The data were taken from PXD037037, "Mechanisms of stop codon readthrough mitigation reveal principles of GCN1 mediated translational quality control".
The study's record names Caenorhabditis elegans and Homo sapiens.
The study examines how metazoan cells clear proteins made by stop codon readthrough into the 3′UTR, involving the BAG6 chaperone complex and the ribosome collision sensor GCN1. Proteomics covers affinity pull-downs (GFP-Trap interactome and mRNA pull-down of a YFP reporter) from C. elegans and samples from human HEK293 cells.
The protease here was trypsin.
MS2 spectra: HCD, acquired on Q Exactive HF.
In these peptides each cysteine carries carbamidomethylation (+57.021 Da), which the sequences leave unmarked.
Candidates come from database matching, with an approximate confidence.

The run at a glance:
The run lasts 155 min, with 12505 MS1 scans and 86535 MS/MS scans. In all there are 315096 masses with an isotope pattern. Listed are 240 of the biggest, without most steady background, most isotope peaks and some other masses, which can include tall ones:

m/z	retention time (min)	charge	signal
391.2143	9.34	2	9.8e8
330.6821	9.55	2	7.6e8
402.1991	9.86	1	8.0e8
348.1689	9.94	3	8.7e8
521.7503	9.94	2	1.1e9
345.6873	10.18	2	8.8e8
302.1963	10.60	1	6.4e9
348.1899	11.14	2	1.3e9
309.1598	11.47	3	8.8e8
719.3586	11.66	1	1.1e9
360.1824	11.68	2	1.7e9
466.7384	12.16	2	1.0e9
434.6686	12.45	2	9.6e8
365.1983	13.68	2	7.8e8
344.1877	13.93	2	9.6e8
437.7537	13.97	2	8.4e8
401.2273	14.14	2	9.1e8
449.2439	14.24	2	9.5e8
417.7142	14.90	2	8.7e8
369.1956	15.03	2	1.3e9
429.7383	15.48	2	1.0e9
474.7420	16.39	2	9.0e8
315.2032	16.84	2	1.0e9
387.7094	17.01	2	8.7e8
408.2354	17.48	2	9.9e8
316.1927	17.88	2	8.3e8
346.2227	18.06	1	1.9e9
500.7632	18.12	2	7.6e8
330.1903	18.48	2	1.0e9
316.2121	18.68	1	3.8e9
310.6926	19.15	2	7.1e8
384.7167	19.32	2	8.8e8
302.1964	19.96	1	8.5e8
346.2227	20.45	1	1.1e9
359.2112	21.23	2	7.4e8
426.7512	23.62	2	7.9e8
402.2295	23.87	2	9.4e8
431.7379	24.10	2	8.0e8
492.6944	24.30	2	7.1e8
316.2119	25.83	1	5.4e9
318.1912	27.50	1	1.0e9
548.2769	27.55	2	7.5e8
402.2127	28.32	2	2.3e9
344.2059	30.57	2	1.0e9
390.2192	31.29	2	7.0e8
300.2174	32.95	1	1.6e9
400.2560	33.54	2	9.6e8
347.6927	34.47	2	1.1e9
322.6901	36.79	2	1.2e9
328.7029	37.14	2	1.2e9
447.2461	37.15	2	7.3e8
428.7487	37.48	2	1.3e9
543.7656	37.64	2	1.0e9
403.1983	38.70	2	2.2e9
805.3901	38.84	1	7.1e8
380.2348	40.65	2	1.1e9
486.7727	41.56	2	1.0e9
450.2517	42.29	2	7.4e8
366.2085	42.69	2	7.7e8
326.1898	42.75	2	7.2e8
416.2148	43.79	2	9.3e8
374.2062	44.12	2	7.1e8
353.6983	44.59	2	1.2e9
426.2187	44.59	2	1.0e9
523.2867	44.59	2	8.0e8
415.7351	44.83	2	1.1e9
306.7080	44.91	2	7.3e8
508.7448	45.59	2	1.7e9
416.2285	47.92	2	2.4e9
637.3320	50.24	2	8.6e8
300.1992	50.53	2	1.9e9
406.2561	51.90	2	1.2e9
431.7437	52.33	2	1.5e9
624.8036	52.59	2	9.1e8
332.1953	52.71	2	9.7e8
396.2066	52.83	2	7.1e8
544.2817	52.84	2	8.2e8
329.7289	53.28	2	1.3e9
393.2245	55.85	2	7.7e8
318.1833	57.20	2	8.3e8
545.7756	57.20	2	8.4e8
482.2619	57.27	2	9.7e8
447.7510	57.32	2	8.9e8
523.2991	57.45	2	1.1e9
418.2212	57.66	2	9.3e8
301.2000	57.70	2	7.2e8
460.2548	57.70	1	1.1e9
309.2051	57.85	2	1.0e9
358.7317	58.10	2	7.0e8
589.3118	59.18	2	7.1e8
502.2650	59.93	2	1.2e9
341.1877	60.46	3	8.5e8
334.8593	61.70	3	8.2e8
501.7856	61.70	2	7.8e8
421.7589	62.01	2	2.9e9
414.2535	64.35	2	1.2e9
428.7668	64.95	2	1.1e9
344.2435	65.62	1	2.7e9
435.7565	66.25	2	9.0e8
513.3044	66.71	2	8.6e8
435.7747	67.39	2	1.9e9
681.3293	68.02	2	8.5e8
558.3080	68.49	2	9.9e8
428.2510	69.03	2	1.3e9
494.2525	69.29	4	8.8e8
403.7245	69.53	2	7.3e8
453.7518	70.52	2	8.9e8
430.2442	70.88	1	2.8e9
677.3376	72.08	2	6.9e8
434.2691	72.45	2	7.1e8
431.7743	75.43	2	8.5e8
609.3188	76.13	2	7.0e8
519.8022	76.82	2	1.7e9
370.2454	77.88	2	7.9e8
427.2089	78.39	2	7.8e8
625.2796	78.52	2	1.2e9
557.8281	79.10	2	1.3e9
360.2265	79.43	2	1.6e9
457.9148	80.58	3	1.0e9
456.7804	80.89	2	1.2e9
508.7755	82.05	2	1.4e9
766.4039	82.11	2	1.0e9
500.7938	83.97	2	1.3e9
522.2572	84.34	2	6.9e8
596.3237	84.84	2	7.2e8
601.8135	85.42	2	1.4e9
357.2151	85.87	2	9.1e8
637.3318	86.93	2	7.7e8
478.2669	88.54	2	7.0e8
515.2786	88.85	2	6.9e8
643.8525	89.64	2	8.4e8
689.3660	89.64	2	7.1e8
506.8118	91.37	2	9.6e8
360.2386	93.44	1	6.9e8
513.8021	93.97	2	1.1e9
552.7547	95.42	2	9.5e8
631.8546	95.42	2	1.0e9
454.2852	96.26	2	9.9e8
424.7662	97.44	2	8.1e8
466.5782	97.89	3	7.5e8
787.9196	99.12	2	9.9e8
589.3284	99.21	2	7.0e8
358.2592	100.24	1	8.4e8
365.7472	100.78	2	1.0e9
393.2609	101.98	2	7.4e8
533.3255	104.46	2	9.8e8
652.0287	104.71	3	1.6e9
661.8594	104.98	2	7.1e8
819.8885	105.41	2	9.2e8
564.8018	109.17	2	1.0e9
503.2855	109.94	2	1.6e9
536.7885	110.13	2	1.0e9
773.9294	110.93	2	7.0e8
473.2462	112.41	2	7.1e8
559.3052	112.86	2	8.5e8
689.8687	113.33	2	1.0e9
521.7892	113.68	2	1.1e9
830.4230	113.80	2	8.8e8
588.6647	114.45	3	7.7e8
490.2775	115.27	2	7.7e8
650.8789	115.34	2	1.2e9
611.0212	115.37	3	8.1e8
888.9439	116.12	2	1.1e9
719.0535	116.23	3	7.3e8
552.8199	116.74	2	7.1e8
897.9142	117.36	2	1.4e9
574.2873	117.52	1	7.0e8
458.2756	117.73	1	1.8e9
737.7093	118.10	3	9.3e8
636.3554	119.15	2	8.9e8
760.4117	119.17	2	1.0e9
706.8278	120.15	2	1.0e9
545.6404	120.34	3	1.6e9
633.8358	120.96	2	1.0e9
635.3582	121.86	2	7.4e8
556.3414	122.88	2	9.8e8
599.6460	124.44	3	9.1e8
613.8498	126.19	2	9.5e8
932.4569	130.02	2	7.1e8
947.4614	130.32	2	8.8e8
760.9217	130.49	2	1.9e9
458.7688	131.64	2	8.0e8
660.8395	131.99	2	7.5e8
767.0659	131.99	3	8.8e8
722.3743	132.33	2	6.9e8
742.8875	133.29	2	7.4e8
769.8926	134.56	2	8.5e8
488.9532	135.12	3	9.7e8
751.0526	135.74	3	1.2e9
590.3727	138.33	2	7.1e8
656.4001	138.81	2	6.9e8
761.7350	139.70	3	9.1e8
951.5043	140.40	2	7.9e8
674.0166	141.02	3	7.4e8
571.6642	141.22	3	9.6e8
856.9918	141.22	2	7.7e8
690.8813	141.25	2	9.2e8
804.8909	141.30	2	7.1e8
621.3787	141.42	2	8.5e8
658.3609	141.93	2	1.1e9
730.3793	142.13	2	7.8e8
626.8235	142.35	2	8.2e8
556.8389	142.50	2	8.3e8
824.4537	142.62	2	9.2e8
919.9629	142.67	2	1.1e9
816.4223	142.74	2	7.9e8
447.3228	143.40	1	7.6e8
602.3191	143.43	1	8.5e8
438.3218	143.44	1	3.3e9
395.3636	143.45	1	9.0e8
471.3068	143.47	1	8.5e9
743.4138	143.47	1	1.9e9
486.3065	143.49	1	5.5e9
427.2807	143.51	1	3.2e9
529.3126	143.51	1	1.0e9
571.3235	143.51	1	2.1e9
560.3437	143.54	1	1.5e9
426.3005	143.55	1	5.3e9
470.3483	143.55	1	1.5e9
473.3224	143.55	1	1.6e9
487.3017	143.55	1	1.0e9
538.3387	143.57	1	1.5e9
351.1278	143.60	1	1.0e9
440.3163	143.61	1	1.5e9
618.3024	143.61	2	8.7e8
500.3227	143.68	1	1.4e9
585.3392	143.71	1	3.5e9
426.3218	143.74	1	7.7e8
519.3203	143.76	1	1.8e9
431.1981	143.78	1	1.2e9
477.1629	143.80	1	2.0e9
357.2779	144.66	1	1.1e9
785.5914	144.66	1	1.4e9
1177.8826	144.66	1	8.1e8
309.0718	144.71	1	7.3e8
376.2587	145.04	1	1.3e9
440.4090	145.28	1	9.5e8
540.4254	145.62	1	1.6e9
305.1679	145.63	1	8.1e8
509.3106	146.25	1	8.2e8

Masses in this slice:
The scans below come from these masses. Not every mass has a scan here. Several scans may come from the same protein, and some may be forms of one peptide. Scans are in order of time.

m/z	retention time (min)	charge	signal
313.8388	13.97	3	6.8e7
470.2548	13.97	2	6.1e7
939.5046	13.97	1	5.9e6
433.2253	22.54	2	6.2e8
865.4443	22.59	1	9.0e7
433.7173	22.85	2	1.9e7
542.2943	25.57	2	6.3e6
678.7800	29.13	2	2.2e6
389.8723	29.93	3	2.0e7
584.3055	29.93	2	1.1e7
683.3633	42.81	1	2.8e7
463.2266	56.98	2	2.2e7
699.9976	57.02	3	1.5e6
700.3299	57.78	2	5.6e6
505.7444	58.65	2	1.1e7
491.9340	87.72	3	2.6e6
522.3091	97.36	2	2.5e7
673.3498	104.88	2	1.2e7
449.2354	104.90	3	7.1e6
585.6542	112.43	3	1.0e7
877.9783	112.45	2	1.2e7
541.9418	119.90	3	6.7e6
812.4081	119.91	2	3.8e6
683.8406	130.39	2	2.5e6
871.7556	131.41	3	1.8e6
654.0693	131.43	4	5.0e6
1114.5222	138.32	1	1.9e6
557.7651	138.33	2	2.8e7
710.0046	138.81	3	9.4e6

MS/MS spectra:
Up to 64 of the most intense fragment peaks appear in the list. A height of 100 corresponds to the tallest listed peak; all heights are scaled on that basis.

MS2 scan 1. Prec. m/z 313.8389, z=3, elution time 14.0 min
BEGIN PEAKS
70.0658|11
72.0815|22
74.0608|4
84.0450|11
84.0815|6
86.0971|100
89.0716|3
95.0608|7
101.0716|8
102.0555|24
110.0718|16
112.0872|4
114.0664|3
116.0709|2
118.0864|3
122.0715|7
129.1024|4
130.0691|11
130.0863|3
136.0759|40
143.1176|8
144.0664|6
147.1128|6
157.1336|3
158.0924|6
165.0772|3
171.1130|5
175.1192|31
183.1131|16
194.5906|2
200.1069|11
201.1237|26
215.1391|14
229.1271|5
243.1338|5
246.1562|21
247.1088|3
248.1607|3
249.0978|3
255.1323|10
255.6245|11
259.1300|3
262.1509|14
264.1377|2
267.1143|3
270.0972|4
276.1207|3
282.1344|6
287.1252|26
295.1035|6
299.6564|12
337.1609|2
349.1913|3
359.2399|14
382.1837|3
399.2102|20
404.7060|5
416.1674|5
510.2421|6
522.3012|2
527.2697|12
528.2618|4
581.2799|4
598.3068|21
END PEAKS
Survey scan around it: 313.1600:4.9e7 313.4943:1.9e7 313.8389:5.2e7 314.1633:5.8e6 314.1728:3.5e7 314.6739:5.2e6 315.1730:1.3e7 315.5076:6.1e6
Call: LEVAQHSR [secure, 99%]
From: Large ribosomal subunit protein eL43 (rpl-37A, Q9U2A8)
Explained peaks: immonium V at 72.08 | immonium E-H2O at 84.05 | immonium L/I at 86.10 | immonium Q at 101.07 | immonium E at 102.06 | immonium H at 110.07 | immonium R-NH3 at 112.09 | internal-VA-CO at 143.12 | y1-NH3 at 158.09 | internal-VA at 171.11 | y1 at 175.12 | y3^2 at 200.11 | a2 at 215.14 | b2 at 243.13 | y4-H2O^2 at 255.13 | y4-NH3^2 at 255.62 | y2 at 262.15 | y4^2 at 264.14 | y5^2 at 299.66 | internal-AQH at 337.16 | y6^2 at 349.19 | y3-NH3 at 382.18 | y3 at 399.21 | y7-H2O^2 at 404.71 | y4-NH3 at 510.24 | y4 at 527.27 | y5-NH3 at 581.28 | y5 at 598.31

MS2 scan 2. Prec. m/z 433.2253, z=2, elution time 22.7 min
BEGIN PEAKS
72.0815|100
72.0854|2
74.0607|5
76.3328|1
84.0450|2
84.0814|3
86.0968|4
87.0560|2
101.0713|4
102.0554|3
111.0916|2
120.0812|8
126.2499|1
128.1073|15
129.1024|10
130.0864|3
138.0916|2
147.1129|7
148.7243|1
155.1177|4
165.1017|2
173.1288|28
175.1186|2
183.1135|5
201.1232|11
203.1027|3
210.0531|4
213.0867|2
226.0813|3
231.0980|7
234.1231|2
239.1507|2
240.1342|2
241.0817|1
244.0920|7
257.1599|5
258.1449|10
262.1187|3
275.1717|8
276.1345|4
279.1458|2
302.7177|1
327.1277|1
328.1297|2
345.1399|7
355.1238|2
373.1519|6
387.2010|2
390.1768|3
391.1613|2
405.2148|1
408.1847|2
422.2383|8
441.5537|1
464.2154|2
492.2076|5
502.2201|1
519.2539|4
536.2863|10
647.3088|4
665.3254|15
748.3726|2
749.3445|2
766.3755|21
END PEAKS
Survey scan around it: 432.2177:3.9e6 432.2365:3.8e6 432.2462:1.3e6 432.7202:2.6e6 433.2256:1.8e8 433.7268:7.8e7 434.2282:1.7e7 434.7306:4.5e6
Call: VTENFQK [secure, 99%]
From: Large ribosomal subunit protein eL14 (rpl-14, Q9XVE9)
Explained peaks: immonium V at 72.08 | immonium T at 74.06 | immonium E-H2O at 84.05 | immonium K-NH3 at 84.08 | immonium N at 87.06 | immonium Q at 101.07 | immonium E at 102.06 | immonium F at 120.08 | y1-H2O at 129.10 | y1-NH3 at 130.09 | y1 at 147.11 | a2 at 173.13 | b2-H2O at 183.11 | b2 at 201.12 | internal-TE-CO at 203.10 | internal-TE-H2O at 213.09 | internal-EN-H2O at 226.08 | internal-TE at 231.10 | internal-NF-CO at 234.12 | internal-EN at 244.09 | y2-H2O at 257.16 | y2-NH3 at 258.14 | internal-NF at 262.12 | y2 at 275.17 | internal-FQ at 276.13 | internal-TEN-H2O at 327.13 | internal-TEN at 345.14 | internal-ENF-H2O at 373.15 | internal-NFQ at 390.18 | internal-ENF at 391.16 | y3-NH3 at 405.21 | y3 at 422.24 | internal-TENF at 492.21 | y4-NH3 at 519.25 | y4 at 536.29 | y5-H2O at 647.31 | y5 at 665.33 | y6-H2O at 748.37 | y6-NH3 at 749.34 | y6 at 766.38

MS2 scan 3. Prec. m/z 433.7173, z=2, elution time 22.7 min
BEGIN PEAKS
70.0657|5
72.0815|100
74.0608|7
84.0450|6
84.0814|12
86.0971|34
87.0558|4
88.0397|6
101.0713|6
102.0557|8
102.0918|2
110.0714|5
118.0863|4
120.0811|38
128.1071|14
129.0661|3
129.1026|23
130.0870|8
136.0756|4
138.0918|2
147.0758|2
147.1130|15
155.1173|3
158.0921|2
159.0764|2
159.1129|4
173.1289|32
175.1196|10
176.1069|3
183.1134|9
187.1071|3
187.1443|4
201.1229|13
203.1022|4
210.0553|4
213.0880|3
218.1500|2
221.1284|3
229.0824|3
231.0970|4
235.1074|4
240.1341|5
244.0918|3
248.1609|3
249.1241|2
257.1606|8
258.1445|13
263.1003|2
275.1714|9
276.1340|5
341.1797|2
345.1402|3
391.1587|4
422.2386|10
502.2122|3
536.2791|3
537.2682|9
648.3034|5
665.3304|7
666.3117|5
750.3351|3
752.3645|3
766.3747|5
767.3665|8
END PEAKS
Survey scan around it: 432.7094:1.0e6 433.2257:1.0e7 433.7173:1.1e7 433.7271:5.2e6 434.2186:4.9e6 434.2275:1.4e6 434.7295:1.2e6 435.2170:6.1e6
Against scan 2, the neutral mass is about 0.98 Da heavier. The peaks in common include scan 2's b2, y1, y2 and y3. Moved by the same mass: scan 2's y4 to 537.27, y5 to 666.31, y6 to 767.37.
Call: VTEN(deam)FQK [secure, 99%]
From: Large ribosomal subunit protein eL14 (rpl-14, Q9XVE9)
Explained peaks: immonium V at 72.08 | immonium T at 74.06 | immonium E-H2O at 84.05 | immonium K-NH3 at 84.08 | immonium Q at 101.07 | immonium E at 102.06 | immonium F at 120.08 | y1-H2O at 129.10 | y1-NH3 at 130.09 | y1 at 147.11 | a2 at 173.13 | b2-H2O at 183.11 | b2 at 201.12 | internal-TE-CO at 203.10 | internal-TE-H2O at 213.09 | internal-TE at 231.10 | y2-H2O at 257.16 | y2-NH3 at 258.14 | y2 at 275.17 | internal-FQ at 276.13 | internal-N(deam)FQ at 391.16 | y3 at 422.24 | y4 at 537.27 | y5-H2O at 648.30 | y5 at 666.31 | y6-NH3 at 750.34 | y6 at 767.37

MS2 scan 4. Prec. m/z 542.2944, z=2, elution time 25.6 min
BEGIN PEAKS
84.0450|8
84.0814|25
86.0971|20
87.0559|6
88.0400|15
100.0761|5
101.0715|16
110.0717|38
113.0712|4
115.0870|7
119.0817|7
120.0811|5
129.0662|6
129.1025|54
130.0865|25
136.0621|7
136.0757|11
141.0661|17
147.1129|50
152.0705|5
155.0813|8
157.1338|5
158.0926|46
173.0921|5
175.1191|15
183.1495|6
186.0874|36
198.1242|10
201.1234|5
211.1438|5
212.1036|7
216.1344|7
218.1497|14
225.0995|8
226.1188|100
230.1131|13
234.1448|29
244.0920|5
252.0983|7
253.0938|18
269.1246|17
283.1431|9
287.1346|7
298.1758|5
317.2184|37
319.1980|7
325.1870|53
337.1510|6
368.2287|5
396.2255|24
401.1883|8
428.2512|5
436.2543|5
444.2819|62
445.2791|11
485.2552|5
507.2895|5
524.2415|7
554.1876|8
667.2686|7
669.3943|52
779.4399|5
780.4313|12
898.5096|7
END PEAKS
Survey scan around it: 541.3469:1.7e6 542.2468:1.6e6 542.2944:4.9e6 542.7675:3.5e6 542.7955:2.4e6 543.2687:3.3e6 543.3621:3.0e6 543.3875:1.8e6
Call: NATQPQPLSK [secure, 99%]
From: Sideroflexin-5 (sfxn-5, Q5FC79)
Explained peaks: immonium Q-NH3 at 84.05 | immonium K-NH3 at 84.08 | immonium L/I at 86.10 | a1 at 87.06 | immonium Q at 101.07 | y1-H2O at 129.10 | y1-NH3 at 130.09 | y1 at 147.11 | a2 at 158.09 | b2 at 186.09 | y2-H2O at 216.13 | y2 at 234.14 | b3-H2O at 269.12 | b3 at 287.13 | internal-PLS at 298.18 | internal-PQPL at 436.25 | y4 at 444.28 | y6 at 669.39 | y7-H2O at 779.44 | y7-NH3 at 780.43

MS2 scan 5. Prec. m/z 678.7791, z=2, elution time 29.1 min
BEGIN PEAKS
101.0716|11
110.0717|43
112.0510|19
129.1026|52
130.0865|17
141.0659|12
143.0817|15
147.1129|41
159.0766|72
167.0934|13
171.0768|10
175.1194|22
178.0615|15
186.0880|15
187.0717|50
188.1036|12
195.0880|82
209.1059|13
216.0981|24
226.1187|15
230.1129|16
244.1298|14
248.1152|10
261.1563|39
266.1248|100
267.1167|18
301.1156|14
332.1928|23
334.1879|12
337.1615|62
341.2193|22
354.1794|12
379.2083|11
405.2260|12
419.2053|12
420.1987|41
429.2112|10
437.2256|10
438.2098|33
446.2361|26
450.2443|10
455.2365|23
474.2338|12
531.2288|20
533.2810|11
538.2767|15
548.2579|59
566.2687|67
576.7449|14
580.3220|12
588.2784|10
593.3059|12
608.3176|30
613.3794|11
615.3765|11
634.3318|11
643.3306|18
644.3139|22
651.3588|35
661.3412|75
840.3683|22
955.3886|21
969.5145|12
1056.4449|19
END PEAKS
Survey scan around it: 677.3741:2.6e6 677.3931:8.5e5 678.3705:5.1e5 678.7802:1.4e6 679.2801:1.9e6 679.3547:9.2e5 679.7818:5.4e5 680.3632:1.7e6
Call: DANTDCSFNANK [secure, 99%]
From: VWFA domain-containing protein (CELE_H02F09.3, O76602)
Explained peaks: y1-H2O at 129.10 | y1-NH3 at 130.09 | y1 at 147.11 | a2 at 159.08 | b2 at 187.07 | y2-NH3 at 244.13 | y2 at 261.16 | b3 at 301.12 | y3 at 332.19 | y4-NH3 at 429.21 | y4 at 446.24 | y10-H2O^2 at 576.74 | y5 at 593.31 | y7 at 840.37 | y8 at 955.39 | y9 at 1056.44

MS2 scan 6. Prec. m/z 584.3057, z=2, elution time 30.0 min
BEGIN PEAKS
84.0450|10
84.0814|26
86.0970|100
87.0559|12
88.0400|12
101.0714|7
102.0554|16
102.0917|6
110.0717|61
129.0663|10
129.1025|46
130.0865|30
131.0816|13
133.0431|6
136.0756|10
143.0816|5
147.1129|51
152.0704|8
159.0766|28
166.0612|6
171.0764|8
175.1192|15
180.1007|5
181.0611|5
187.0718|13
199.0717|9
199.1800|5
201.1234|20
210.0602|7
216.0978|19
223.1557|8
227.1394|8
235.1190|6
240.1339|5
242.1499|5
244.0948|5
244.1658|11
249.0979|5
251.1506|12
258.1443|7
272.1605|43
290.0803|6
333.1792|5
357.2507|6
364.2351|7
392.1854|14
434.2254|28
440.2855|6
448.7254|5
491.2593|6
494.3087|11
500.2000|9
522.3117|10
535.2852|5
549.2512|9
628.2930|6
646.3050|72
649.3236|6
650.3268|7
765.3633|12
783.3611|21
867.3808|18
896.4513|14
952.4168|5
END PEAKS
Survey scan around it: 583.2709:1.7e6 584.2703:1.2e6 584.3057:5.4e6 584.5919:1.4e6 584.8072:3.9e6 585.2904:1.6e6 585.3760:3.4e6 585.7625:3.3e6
Call: SAILHPDTGEK [secure, 99%]
From: Sideroflexin-5 (sfxn-5, Q5FC79)
Explained peaks: immonium E-H2O at 84.05 | immonium K-NH3 at 84.08 | immonium L/I at 86.10 | immonium D at 88.04 | immonium E at 102.06 | immonium H at 110.07 | y1-H2O at 129.10 | y1-NH3 at 130.09 | a2 at 131.08 | y1 at 147.11 | b2 at 159.08 | internal-GE at 187.07 | internal-LH-CO at 223.16 | internal-HP at 235.12 | a3 at 244.17 | internal-LH at 251.15 | y2-H2O at 258.14 | b3 at 272.16 | y3 at 333.18 | internal-ILH at 364.24 | y7^2 at 392.19 | y4 at 434.23 | y8^2 at 448.73 | internal-PDTGE at 500.20 | y5 at 549.25 | y6-H2O at 628.29 | y6 at 646.31 | y7 at 783.36 | y8 at 896.45

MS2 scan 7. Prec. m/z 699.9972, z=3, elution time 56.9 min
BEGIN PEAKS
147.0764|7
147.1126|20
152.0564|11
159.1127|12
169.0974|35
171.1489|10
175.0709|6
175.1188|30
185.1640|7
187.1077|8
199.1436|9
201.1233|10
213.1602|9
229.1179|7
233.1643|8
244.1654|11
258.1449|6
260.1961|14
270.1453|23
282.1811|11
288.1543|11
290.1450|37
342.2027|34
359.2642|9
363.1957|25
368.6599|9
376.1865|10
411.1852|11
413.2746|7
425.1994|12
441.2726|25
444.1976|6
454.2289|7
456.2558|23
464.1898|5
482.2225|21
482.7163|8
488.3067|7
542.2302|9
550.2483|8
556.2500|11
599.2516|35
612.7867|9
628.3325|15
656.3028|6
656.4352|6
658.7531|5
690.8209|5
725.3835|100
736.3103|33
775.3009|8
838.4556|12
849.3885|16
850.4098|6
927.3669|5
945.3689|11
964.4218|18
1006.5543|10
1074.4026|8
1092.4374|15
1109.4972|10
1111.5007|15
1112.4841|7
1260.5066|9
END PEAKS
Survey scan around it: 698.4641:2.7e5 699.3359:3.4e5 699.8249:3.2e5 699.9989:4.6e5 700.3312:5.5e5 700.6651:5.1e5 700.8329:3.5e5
Call: GYNHSTDSTEPAIPPSEAPK [probable, 90%]
From: Tyrosine--tRNA ligase (yars-1, G5ED95)
Explained peaks: y1 at 147.11 | y2 at 244.17 | internal-PAI at 282.18 | y7^2 at 363.20 | internal-PPSE at 411.19 | internal-PPSEA at 482.22 | y6 at 628.33 | y7 at 725.38 | b7 at 775.30 | y8 at 838.46 | b9-H2O at 945.37 | y10 at 1006.55 | b10-H2O at 1074.40 | b10 at 1092.44 | b12 at 1260.51

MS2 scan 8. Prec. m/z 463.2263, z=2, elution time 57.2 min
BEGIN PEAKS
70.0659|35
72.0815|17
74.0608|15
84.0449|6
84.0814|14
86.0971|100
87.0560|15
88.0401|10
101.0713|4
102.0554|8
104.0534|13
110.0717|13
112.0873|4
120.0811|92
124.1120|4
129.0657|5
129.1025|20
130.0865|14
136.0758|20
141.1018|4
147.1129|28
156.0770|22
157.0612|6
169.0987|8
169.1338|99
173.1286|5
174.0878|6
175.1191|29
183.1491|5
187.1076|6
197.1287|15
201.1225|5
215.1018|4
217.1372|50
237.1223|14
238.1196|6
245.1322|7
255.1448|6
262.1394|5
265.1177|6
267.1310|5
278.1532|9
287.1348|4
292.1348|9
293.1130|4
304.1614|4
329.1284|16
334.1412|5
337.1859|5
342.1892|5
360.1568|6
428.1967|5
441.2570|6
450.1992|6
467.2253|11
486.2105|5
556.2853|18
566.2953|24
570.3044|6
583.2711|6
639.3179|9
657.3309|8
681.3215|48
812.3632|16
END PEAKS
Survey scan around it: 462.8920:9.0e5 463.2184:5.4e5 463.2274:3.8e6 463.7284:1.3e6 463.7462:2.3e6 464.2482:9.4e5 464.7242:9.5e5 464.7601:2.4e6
Call: LMDVYER [secure, 99%]
From: ABC transporter domain-containing protein (abcf-2, G5EFG4)
Explained peaks: immonium V at 72.08 | immonium E-H2O at 84.04 | immonium L/I at 86.10 | immonium D at 88.04 | immonium E at 102.06 | immonium M at 104.05 | immonium R-NH3 at 112.09 | immonium Y at 136.08 | y1 at 175.12 | a2 at 217.14 | b2 at 245.13 | y2-NH3 at 287.13 | y2 at 304.16 | b3 at 360.16 | y3-NH3 at 450.20 | y3 at 467.23 | y4 at 566.30 | y5 at 681.32 | y6 at 812.36

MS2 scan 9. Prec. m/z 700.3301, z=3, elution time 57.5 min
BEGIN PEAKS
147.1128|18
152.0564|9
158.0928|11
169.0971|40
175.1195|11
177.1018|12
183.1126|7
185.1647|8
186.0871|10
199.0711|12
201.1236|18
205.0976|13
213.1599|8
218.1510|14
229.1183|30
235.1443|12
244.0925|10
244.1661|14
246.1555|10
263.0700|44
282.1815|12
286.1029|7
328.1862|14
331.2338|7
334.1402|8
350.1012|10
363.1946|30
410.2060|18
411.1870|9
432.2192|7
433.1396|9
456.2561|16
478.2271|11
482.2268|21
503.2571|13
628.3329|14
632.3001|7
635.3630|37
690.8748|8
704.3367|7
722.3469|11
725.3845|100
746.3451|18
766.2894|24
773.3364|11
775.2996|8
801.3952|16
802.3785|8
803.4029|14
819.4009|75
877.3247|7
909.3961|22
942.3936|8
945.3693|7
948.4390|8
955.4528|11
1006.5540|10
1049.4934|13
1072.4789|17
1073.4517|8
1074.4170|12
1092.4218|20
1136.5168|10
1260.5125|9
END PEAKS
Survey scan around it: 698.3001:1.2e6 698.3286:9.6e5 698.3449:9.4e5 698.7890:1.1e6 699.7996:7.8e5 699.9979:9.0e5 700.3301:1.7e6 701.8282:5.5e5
Call: GYNHSTDSTEPAIPPSEAPK with an M+1 precursor [probable, 90%]
From: Tyrosine--tRNA ligase (yars-1, G5ED95)
Explained peaks: y1 at 147.11 | y2 at 244.17 | internal-PAI at 282.18 | y7^2 at 363.19 | internal-PPSE at 411.19 | internal-PPSEA at 482.23 | y6 at 628.33 | y7 at 725.38 | b7 at 775.30 | b9-H2O at 945.37 | y10 at 1006.55 | precursor^2 at 1049.49 | b10-H2O at 1074.42 | b10 at 1092.42 | b12 at 1260.51

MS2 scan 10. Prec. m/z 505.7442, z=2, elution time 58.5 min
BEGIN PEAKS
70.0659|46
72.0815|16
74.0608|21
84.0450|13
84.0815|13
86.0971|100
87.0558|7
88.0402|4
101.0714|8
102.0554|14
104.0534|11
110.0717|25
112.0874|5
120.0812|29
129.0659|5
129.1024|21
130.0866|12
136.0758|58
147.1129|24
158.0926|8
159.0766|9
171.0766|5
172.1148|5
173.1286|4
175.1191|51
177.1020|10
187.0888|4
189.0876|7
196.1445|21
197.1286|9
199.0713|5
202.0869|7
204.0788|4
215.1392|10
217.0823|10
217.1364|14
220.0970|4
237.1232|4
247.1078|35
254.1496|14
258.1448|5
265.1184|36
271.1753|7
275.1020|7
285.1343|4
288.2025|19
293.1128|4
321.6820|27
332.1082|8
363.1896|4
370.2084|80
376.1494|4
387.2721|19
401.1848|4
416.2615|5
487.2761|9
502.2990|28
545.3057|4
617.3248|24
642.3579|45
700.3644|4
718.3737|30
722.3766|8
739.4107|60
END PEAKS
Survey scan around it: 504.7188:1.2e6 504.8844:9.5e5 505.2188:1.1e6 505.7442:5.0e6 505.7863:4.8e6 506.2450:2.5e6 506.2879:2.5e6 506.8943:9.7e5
Call: EYTDDVLR [secure, 99%]
From: Tyrosine--tRNA ligase (yars-1, G5ED95)
Explained peaks: immonium V at 72.08 | immonium T at 74.06 | immonium E-H2O at 84.05 | immonium L/I at 86.10 | immonium D at 88.04 | a1 at 102.06 | immonium R-NH3 at 112.09 | immonium Y at 136.08 | y1-NH3 at 158.09 | y1 at 175.12 | a2 at 265.12 | y2-NH3 at 271.18 | b2-H2O at 275.10 | y2 at 288.20 | b2 at 293.11 | internal-TDD at 332.11 | b3-H2O at 376.15 | y3 at 387.27 | y4 at 502.30 | y5 at 617.32 | y6-H2O at 700.36 | y6 at 718.37

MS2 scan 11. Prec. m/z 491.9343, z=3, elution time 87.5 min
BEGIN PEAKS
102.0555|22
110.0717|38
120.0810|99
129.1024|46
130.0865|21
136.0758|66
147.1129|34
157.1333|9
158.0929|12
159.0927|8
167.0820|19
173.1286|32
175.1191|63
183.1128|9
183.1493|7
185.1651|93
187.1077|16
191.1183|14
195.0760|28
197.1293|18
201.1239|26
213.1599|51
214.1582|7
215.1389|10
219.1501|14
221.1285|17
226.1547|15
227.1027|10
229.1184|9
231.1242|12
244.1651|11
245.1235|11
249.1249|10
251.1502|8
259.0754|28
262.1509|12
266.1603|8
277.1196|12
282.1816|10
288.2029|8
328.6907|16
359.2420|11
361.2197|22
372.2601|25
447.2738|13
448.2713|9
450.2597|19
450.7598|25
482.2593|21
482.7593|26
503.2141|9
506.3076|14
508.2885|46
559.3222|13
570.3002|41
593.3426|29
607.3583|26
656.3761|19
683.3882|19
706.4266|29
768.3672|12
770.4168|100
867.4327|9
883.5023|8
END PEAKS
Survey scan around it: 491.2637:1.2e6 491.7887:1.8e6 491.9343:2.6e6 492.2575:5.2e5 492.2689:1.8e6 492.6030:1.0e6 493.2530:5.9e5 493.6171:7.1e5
Call: KHPEFEVVFVSR [secure, 99%]
From: protein-disulfide reductase (CELE_R05H5.3, Q21763)
Explained peaks: immonium E at 102.06 | immonium H at 110.07 | immonium F at 120.08 | y1-NH3 at 158.09 | y1 at 175.12 | y2-NH3 at 245.12 | y2 at 262.15 | b2 at 266.16 | y3 at 361.22 | internal-PEFE at 503.21 | y4 at 508.29 | y5 at 607.36 | y6 at 706.43 | b6 at 768.37 | b7 at 867.43

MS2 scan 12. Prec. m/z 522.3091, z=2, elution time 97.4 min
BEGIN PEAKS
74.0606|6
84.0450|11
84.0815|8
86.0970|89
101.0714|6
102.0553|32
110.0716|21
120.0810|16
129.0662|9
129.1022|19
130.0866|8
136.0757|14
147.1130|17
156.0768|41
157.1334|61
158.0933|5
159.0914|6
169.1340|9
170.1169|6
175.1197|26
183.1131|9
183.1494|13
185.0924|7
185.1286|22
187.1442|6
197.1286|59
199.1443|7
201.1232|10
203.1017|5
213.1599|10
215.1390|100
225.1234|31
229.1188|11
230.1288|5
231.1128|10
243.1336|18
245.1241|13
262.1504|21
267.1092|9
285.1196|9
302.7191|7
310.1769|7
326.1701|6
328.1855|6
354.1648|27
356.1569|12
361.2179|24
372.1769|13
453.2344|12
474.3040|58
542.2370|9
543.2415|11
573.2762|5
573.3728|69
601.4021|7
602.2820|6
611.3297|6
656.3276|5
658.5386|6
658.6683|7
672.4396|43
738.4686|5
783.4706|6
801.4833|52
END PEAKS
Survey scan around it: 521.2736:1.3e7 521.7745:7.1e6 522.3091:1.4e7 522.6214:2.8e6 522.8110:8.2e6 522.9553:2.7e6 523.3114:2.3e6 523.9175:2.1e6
Call: EIEVVLVSR [secure, 99%]
From: Thioredoxin domain-containing protein (C35B1.5, O45060)
Explained peaks: immonium E-H2O at 84.05 | immonium L/I at 86.10 | a1 at 102.06 | y1-NH3 at 158.09 | y1 at 175.12 | internal-VV at 199.14 | internal-EV-CO at 201.12 | internal-VL at 213.16 | a2 at 215.14 | b2-H2O at 225.12 | internal-EV at 229.12 | b2 at 243.13 | y2-NH3 at 245.12 | y2 at 262.15 | internal-EVV-H2O at 310.18 | internal-EVV at 328.19 | b3-H2O at 354.16 | y3 at 361.22 | b3 at 372.18 | b4-H2O at 453.23 | y4 at 474.30 | y5 at 573.37 | y6 at 672.44 | y7-H2O at 783.47 | y7 at 801.48

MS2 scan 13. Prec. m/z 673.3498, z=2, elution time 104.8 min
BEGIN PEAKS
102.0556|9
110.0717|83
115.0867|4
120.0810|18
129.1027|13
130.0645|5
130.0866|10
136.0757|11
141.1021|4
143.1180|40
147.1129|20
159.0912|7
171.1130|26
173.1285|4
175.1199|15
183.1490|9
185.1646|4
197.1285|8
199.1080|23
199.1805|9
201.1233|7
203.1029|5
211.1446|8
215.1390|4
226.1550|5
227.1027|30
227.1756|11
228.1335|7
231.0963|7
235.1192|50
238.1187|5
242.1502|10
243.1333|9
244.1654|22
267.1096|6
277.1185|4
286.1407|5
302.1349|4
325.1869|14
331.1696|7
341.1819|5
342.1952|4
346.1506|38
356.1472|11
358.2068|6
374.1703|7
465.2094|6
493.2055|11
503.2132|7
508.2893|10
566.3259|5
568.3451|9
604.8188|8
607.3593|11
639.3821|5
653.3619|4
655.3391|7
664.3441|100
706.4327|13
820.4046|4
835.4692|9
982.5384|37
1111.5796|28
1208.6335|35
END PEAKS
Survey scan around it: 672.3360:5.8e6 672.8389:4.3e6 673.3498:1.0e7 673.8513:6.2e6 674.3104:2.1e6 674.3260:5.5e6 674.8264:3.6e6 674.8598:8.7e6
Compared with scan 11, this peptide measures about 128.10 Da lighter. The peaks in common include scan 11's y1, y4, y5 and y6.
Call: HPEFEVVFVSR [secure, 99%]
From: protein-disulfide reductase (CELE_R05H5.3, Q21763)
Explained peaks: immonium E at 102.06 | immonium H at 110.07 | immonium F at 120.08 | y1 at 175.12 | internal-PE-CO at 199.11 | internal-PE at 227.10 | b2 at 235.12 | internal-EF at 277.12 | b3-H2O at 346.15 | internal-PEF at 374.17 | internal-PEFE at 503.21 | y4 at 508.29 | y10^2 at 604.82 | y5 at 607.36 | precursor-H2O^2 at 664.34 | y6 at 706.43 | b7-H2O at 820.40 | y7 at 835.47 | y8 at 982.54 | y9 at 1111.58 | y10 at 1208.63

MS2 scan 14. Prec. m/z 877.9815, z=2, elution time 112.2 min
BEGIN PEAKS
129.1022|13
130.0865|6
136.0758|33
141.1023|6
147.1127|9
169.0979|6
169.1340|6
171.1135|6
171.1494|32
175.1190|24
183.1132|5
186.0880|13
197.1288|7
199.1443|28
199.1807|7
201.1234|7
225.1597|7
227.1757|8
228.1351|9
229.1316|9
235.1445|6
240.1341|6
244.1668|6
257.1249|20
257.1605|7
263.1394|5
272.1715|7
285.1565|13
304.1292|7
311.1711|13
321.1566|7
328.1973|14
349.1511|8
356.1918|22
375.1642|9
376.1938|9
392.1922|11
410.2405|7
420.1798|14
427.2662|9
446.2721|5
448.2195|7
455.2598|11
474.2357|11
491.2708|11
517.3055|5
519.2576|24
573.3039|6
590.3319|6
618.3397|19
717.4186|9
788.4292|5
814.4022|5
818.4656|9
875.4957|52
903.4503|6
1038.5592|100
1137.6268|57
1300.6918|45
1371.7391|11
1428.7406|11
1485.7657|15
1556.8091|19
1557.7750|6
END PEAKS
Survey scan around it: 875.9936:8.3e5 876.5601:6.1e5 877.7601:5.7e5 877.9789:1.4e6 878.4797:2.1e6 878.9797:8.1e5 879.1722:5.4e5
Call: VVAGGAYVYGTVTAATVR [secure, 99%]
From: Large ribosomal subunit protein eL43 (rpl-37A, Q9U2A8)
Explained peaks: immonium Y at 136.08 | internal-VA at 171.11 | a2 at 171.15 | y1 at 175.12 | internal-TV-H2O at 183.11 | internal-AGG at 186.09 | b2 at 199.14 | internal-TV at 201.12 | internal-VAG at 228.14 | internal-YV-CO at 235.14 | internal-AGGA at 257.12 | y2-NH3 at 257.16 | internal-YV at 263.14 | internal-VAGG at 285.16 | internal-GGAY at 349.15 | a6 at 427.27 | y4 at 446.27 | b6 at 455.26 | y5 at 517.31 | y7 at 717.42 | y8 at 818.47 | y9 at 875.50 | y10 at 1038.56 | y11 at 1137.63 | y12 at 1300.69 | y13 at 1371.74 | y14 at 1428.74 | y15 at 1485.77 | y16 at 1556.81

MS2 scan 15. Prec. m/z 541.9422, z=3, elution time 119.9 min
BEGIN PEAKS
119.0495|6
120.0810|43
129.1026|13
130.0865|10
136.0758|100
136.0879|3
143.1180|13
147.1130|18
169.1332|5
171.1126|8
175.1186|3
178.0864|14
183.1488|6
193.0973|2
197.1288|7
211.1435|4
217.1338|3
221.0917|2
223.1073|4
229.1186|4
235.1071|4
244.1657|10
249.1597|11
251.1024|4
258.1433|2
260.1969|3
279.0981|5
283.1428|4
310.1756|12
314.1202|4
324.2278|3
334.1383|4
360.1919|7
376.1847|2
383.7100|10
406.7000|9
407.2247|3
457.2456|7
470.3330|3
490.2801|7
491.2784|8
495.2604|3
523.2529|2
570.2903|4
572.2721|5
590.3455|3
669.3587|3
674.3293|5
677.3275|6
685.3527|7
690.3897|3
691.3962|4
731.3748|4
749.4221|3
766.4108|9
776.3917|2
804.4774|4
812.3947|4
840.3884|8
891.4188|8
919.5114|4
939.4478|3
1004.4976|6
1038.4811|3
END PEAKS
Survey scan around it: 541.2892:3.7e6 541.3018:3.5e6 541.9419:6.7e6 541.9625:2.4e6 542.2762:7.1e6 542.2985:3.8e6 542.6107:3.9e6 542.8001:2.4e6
Call: YLDREYVLDFYK [secure, 99%]
From: Tyrosine--tRNA ligase (yars-1, G5ED95)
Explained peaks: immonium F at 120.08 | y1-H2O at 129.10 | y1-NH3 at 130.09 | immonium Y at 136.08 | y1 at 147.11 | internal-LD at 229.12 | a2 at 249.16 | y2 at 310.18 | internal-LDF at 376.18 | y6-H2O^2 at 383.71 | y3 at 457.25 | y4 at 572.27 | y10^2 at 674.33 | b5 at 677.33 | y5 at 685.35 | y6-H2O at 766.41 | a6 at 812.39 | b6 at 840.39 | b7 at 939.45

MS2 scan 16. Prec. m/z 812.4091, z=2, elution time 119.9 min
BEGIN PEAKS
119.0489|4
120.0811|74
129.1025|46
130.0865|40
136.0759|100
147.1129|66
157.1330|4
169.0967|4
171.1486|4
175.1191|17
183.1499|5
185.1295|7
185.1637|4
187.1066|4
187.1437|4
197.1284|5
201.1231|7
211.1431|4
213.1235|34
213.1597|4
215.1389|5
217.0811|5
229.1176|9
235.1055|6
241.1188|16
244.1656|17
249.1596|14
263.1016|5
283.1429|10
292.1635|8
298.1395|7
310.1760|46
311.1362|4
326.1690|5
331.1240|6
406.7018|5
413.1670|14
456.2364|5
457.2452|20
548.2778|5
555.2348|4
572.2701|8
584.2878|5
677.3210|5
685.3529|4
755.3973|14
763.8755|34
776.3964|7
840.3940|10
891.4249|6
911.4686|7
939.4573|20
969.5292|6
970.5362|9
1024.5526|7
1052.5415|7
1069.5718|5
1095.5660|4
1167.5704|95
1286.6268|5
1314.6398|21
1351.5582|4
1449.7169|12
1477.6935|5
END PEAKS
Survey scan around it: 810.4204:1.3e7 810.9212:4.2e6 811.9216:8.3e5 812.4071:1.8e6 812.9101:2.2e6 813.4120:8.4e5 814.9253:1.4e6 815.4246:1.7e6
The same neutral mass as scan 15, at another charge and at about the same time. Shared peaks include that scan's b5, b6, b7, y1, y2, y3, y4 and y5.
Call: YLDREYVLDFYK [secure, 99%]
From: Tyrosine--tRNA ligase (yars-1, G5ED95)
Explained peaks: immonium F at 120.08 | y1-H2O at 129.10 | y1-NH3 at 130.09 | immonium Y at 136.08 | y1 at 147.11 | internal-VL-CO at 185.16 | internal-LD-CO at 201.12 | internal-VL at 213.16 | internal-LD at 229.12 | internal-DF-CO at 235.11 | a2 at 249.16 | internal-DF at 263.10 | y2-H2O at 292.16 | y2 at 310.18 | y3 at 457.25 | b4 at 548.28 | y4 at 572.27 | b9^2 at 584.29 | b5 at 677.32 | y5 at 685.35 | b6 at 840.39 | a7 at 911.47 | b7 at 939.46 | a8 at 1024.55 | b8 at 1052.54 | b9 at 1167.57 | b10 at 1314.64 | b11 at 1477.69

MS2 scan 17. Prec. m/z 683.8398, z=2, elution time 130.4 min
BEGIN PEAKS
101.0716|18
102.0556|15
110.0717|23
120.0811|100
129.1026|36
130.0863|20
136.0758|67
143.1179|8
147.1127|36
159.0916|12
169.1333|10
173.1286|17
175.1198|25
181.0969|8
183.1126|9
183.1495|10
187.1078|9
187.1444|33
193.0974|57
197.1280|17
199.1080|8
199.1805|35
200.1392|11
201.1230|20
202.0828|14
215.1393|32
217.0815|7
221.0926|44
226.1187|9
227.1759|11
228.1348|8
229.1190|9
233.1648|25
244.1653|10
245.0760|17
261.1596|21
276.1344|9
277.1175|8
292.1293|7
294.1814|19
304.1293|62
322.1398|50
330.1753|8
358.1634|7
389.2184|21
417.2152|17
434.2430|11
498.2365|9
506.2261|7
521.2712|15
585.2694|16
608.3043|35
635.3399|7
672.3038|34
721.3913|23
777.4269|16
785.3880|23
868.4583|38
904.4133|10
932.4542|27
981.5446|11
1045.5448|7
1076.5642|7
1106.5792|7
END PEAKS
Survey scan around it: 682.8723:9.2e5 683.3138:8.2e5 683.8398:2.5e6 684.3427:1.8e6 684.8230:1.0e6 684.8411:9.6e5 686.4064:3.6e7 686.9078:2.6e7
Call: GYTLFLSSGM(ox)FK [secure, 99%]
From: NADH-ubiquinone oxidoreductase chain 5 (nduo-5, P24896)
Explained peaks: immonium F at 120.08 | y1-H2O at 129.10 | y1-NH3 at 130.09 | immonium Y at 136.08 | y1 at 147.11 | internal-LS-CO at 173.13 | internal-LS-H2O at 183.11 | internal-TL-CO at 187.14 | a2 at 193.10 | internal-TL-H2O at 197.13 | internal-LS at 201.12 | internal-TL at 215.14 | b2 at 221.09 | internal-LF-CO at 233.16 | internal-LF at 261.16 | y2 at 294.18 | b3-H2O at 304.13 | b3 at 322.14 | b4-H2O at 417.22 | y4-CH4SO at 434.24 | y4 at 498.24 | y5-CH4SO at 521.27 | y5 at 585.27 | y6-CH4SO at 608.30 | y6 at 672.30 | y7-CH4SO at 721.39 | y7 at 785.39 | y8-CH4SO at 868.46 | y8 at 932.45 | y9-CH4SO at 981.54 | y9 at 1045.54

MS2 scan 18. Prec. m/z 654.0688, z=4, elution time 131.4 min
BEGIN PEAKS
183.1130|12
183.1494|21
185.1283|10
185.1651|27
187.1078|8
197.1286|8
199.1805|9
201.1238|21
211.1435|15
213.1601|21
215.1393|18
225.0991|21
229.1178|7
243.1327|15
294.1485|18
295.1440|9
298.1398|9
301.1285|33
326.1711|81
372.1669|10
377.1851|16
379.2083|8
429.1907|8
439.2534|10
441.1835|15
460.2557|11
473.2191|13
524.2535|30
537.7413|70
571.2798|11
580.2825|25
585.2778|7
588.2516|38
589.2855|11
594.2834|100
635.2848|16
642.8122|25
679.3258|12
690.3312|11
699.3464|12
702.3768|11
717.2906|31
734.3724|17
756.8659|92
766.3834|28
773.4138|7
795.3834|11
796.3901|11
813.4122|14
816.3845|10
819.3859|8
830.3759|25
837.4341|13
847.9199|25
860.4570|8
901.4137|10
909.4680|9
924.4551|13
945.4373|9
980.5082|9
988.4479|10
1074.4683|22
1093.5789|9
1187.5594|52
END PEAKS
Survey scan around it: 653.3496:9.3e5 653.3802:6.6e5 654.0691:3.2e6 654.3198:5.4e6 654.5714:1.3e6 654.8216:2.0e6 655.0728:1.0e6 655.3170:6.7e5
Call: YHQHLHEELPLDLSALEFM(ox)M(ox)K [secure, 99%]
From: ABC transporter domain-containing protein (abcf-2, G5EFG4)
Explained peaks: internal-LS-H2O at 183.11 | internal-LP-CO at 183.15 | internal-AL at 185.13 | internal-LS at 201.12 | internal-LP at 211.14 | internal-EL-CO at 215.14 | internal-LD at 229.12 | internal-EL at 243.13 | y2 at 294.15 | b2 at 301.13 | internal-PLD at 326.17 | y3-CH4SO at 377.19 | internal-QHL at 379.21 | b3 at 429.19 | internal-LPLD at 439.25 | y3 at 441.18 | b7^2 at 473.22 | y4-CH4SO at 524.25 | b8^2 at 537.74 | b9-H2O^2 at 585.28 | y4 at 588.25 | b9^2 at 594.28 | b10^2 at 642.81 | b5 at 679.33 | b11^2 at 699.35 | y5 at 717.29 | b12^2 at 756.87 | y6-CH4SO at 766.38 | b13^2 at 813.41 | b6 at 816.38 | y6 at 830.38 | b14-H2O^2 at 847.92 | y7 at 901.41 | y8-CH4SO at 924.46 | b7 at 945.44 | y8 at 988.45 | b8 at 1074.47 | b9 at 1187.56

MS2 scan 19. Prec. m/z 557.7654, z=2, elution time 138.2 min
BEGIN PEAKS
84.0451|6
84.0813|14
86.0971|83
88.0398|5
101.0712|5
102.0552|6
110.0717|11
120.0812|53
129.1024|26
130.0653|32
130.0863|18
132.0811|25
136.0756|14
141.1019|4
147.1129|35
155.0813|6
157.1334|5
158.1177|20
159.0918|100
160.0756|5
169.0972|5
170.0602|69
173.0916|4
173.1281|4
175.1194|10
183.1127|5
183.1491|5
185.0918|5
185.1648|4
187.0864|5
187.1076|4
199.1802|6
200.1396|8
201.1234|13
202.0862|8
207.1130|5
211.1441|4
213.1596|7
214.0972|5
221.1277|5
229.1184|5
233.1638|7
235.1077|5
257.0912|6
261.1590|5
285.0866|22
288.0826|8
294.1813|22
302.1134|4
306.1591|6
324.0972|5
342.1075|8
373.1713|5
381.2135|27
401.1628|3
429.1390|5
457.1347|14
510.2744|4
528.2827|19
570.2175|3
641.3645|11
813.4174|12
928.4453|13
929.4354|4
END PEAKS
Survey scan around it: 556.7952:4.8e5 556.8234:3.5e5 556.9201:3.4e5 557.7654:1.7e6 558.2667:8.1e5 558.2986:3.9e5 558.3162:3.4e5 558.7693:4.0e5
Call: WDGDIFSFK [secure, 99%]
From: ABC transporter domain-containing protein (abcf-2, G5EFG4)
Explained peaks: immonium K-NH3 at 84.08 | immonium L/I at 86.10 | immonium D at 88.04 | immonium F at 120.08 | y1-H2O at 129.10 | y1-NH3 at 130.09 | y1 at 147.11 | immonium W at 159.09 | internal-DI-CO at 201.12 | internal-FS-CO at 207.11 | internal-DI at 229.12 | internal-IF-CO at 233.16 | internal-FS at 235.11 | internal-IF at 261.16 | internal-DGD at 288.08 | y2 at 294.18 | b2 at 302.11 | y3 at 381.21 | y4-H2O at 510.27 | y4 at 528.28 | y5 at 641.36 | y7 at 813.42 | y8 at 928.45

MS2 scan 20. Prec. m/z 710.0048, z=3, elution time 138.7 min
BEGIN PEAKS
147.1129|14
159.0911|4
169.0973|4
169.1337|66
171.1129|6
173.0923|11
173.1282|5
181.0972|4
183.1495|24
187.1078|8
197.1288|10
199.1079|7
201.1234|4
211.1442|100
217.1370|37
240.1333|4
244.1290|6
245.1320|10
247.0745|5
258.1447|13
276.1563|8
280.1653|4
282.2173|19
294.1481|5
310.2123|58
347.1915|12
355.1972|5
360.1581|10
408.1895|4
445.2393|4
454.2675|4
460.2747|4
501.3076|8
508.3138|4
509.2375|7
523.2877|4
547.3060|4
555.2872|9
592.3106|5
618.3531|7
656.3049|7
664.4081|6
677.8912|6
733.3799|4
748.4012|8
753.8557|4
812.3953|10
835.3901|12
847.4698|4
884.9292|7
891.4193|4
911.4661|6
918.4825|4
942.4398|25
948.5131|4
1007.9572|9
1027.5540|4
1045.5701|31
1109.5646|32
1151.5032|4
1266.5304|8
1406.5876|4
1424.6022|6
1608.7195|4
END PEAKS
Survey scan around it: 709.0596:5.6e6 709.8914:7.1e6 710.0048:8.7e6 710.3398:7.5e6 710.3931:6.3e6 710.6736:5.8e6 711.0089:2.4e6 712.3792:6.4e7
Call: LMDVYERLDEMDASLAEK [secure, 99%]
From: ABC transporter domain-containing protein (abcf-2, G5EFG4)
Explained peaks: y1 at 147.11 | a2 at 217.14 | b2 at 245.13 | y2-H2O at 258.14 | y2 at 276.16 | y3 at 347.19 | b3 at 360.16 | y4 at 460.27 | y5 at 547.31 | y6 at 618.35 | y7 at 733.38 | y13^2 at 753.86 | y14^2 at 835.39 | y15^2 at 884.93 | b15^2 at 891.42 | y16^2 at 942.44 | y17^2 at 1007.96

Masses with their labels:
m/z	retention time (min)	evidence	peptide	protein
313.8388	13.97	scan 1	LEVAQHSR	rpl-37A
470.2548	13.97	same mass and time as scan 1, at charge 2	LEVAQHSR	rpl-37A
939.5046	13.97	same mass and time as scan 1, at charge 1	LEVAQHSR	rpl-37A
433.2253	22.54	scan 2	VTENFQK	rpl-14
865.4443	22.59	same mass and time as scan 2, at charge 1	VTENFQK	rpl-14
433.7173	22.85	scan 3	VTEN(deam)FQK	rpl-14
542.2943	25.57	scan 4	NATQPQPLSK	sfxn-5
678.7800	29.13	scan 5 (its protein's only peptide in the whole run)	DANTDCSFNANK	VWFA domain-containing protein (O76602) (rests on one peptide)
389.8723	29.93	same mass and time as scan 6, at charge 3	SAILHPDTGEK	sfxn-5
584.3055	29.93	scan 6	SAILHPDTGEK	sfxn-5
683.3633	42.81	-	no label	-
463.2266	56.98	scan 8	LMDVYER	abcf-2
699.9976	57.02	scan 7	GYNHSTDSTEPAIPPSEAPK	yars-1
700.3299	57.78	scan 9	GYNHSTDSTEPAIPPSEAPK with an M+1 precursor	yars-1
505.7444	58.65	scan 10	EYTDDVLR	yars-1
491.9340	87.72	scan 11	KHPEFEVVFVSR	protein-disulfide reductase (Q21763)
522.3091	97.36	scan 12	EIEVVLVSR	C35B1.5
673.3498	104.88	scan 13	HPEFEVVFVSR	protein-disulfide reductase (Q21763)
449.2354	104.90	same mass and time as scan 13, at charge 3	HPEFEVVFVSR	protein-disulfide reductase (Q21763)
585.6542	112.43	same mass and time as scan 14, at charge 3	VVAGGAYVYGTVTAATVR	rpl-37A
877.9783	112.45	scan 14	VVAGGAYVYGTVTAATVR	rpl-37A
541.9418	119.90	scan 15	YLDREYVLDFYK	yars-1
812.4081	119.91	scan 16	YLDREYVLDFYK	yars-1
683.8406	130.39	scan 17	GYTLFLSSGM(ox)FK	nduo-5
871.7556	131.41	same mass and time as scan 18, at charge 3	YHQHLHEELPLDLSALEFM(ox)M(ox)K	abcf-2
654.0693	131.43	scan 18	YHQHLHEELPLDLSALEFM(ox)M(ox)K	abcf-2
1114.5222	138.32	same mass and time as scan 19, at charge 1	WDGDIFSFK	abcf-2
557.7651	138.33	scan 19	WDGDIFSFK	abcf-2
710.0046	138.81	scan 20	LMDVYERLDEMDASLAEK	abcf-2

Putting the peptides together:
- Scans 1 and 14: 2 peptides of Large ribosomal subunit protein eL43 (rpl-37A, Q9U2A8). These scans cover residues 29-36 and 63-80 of its 91 residues.
- Scans 4 and 6: 2 peptides of Sideroflexin-5 (sfxn-5, Q5FC79). These scans cover residues 82-92 and 143-152 of its 331 residues.
- Scans 7, 9, 10, 15 and 16: 3 peptides of Tyrosine--tRNA ligase (yars-1, G5ED95). These scans cover residues 139-146, 345-364 and 496-507 of its 722 residues.
- Scans 8, 18, 19 and 20: 4 peptides of ABC transporter domain-containing protein (abcf-2, G5EFG4). These scans cover residues 187-204, 463-483 and 592-600 of its 622 residues.
- Scans 11 and 13: 2 peptides of protein-disulfide reductase (CELE_R05H5.3, Q21763). These scans cover residues 58-69 of its 149 residues.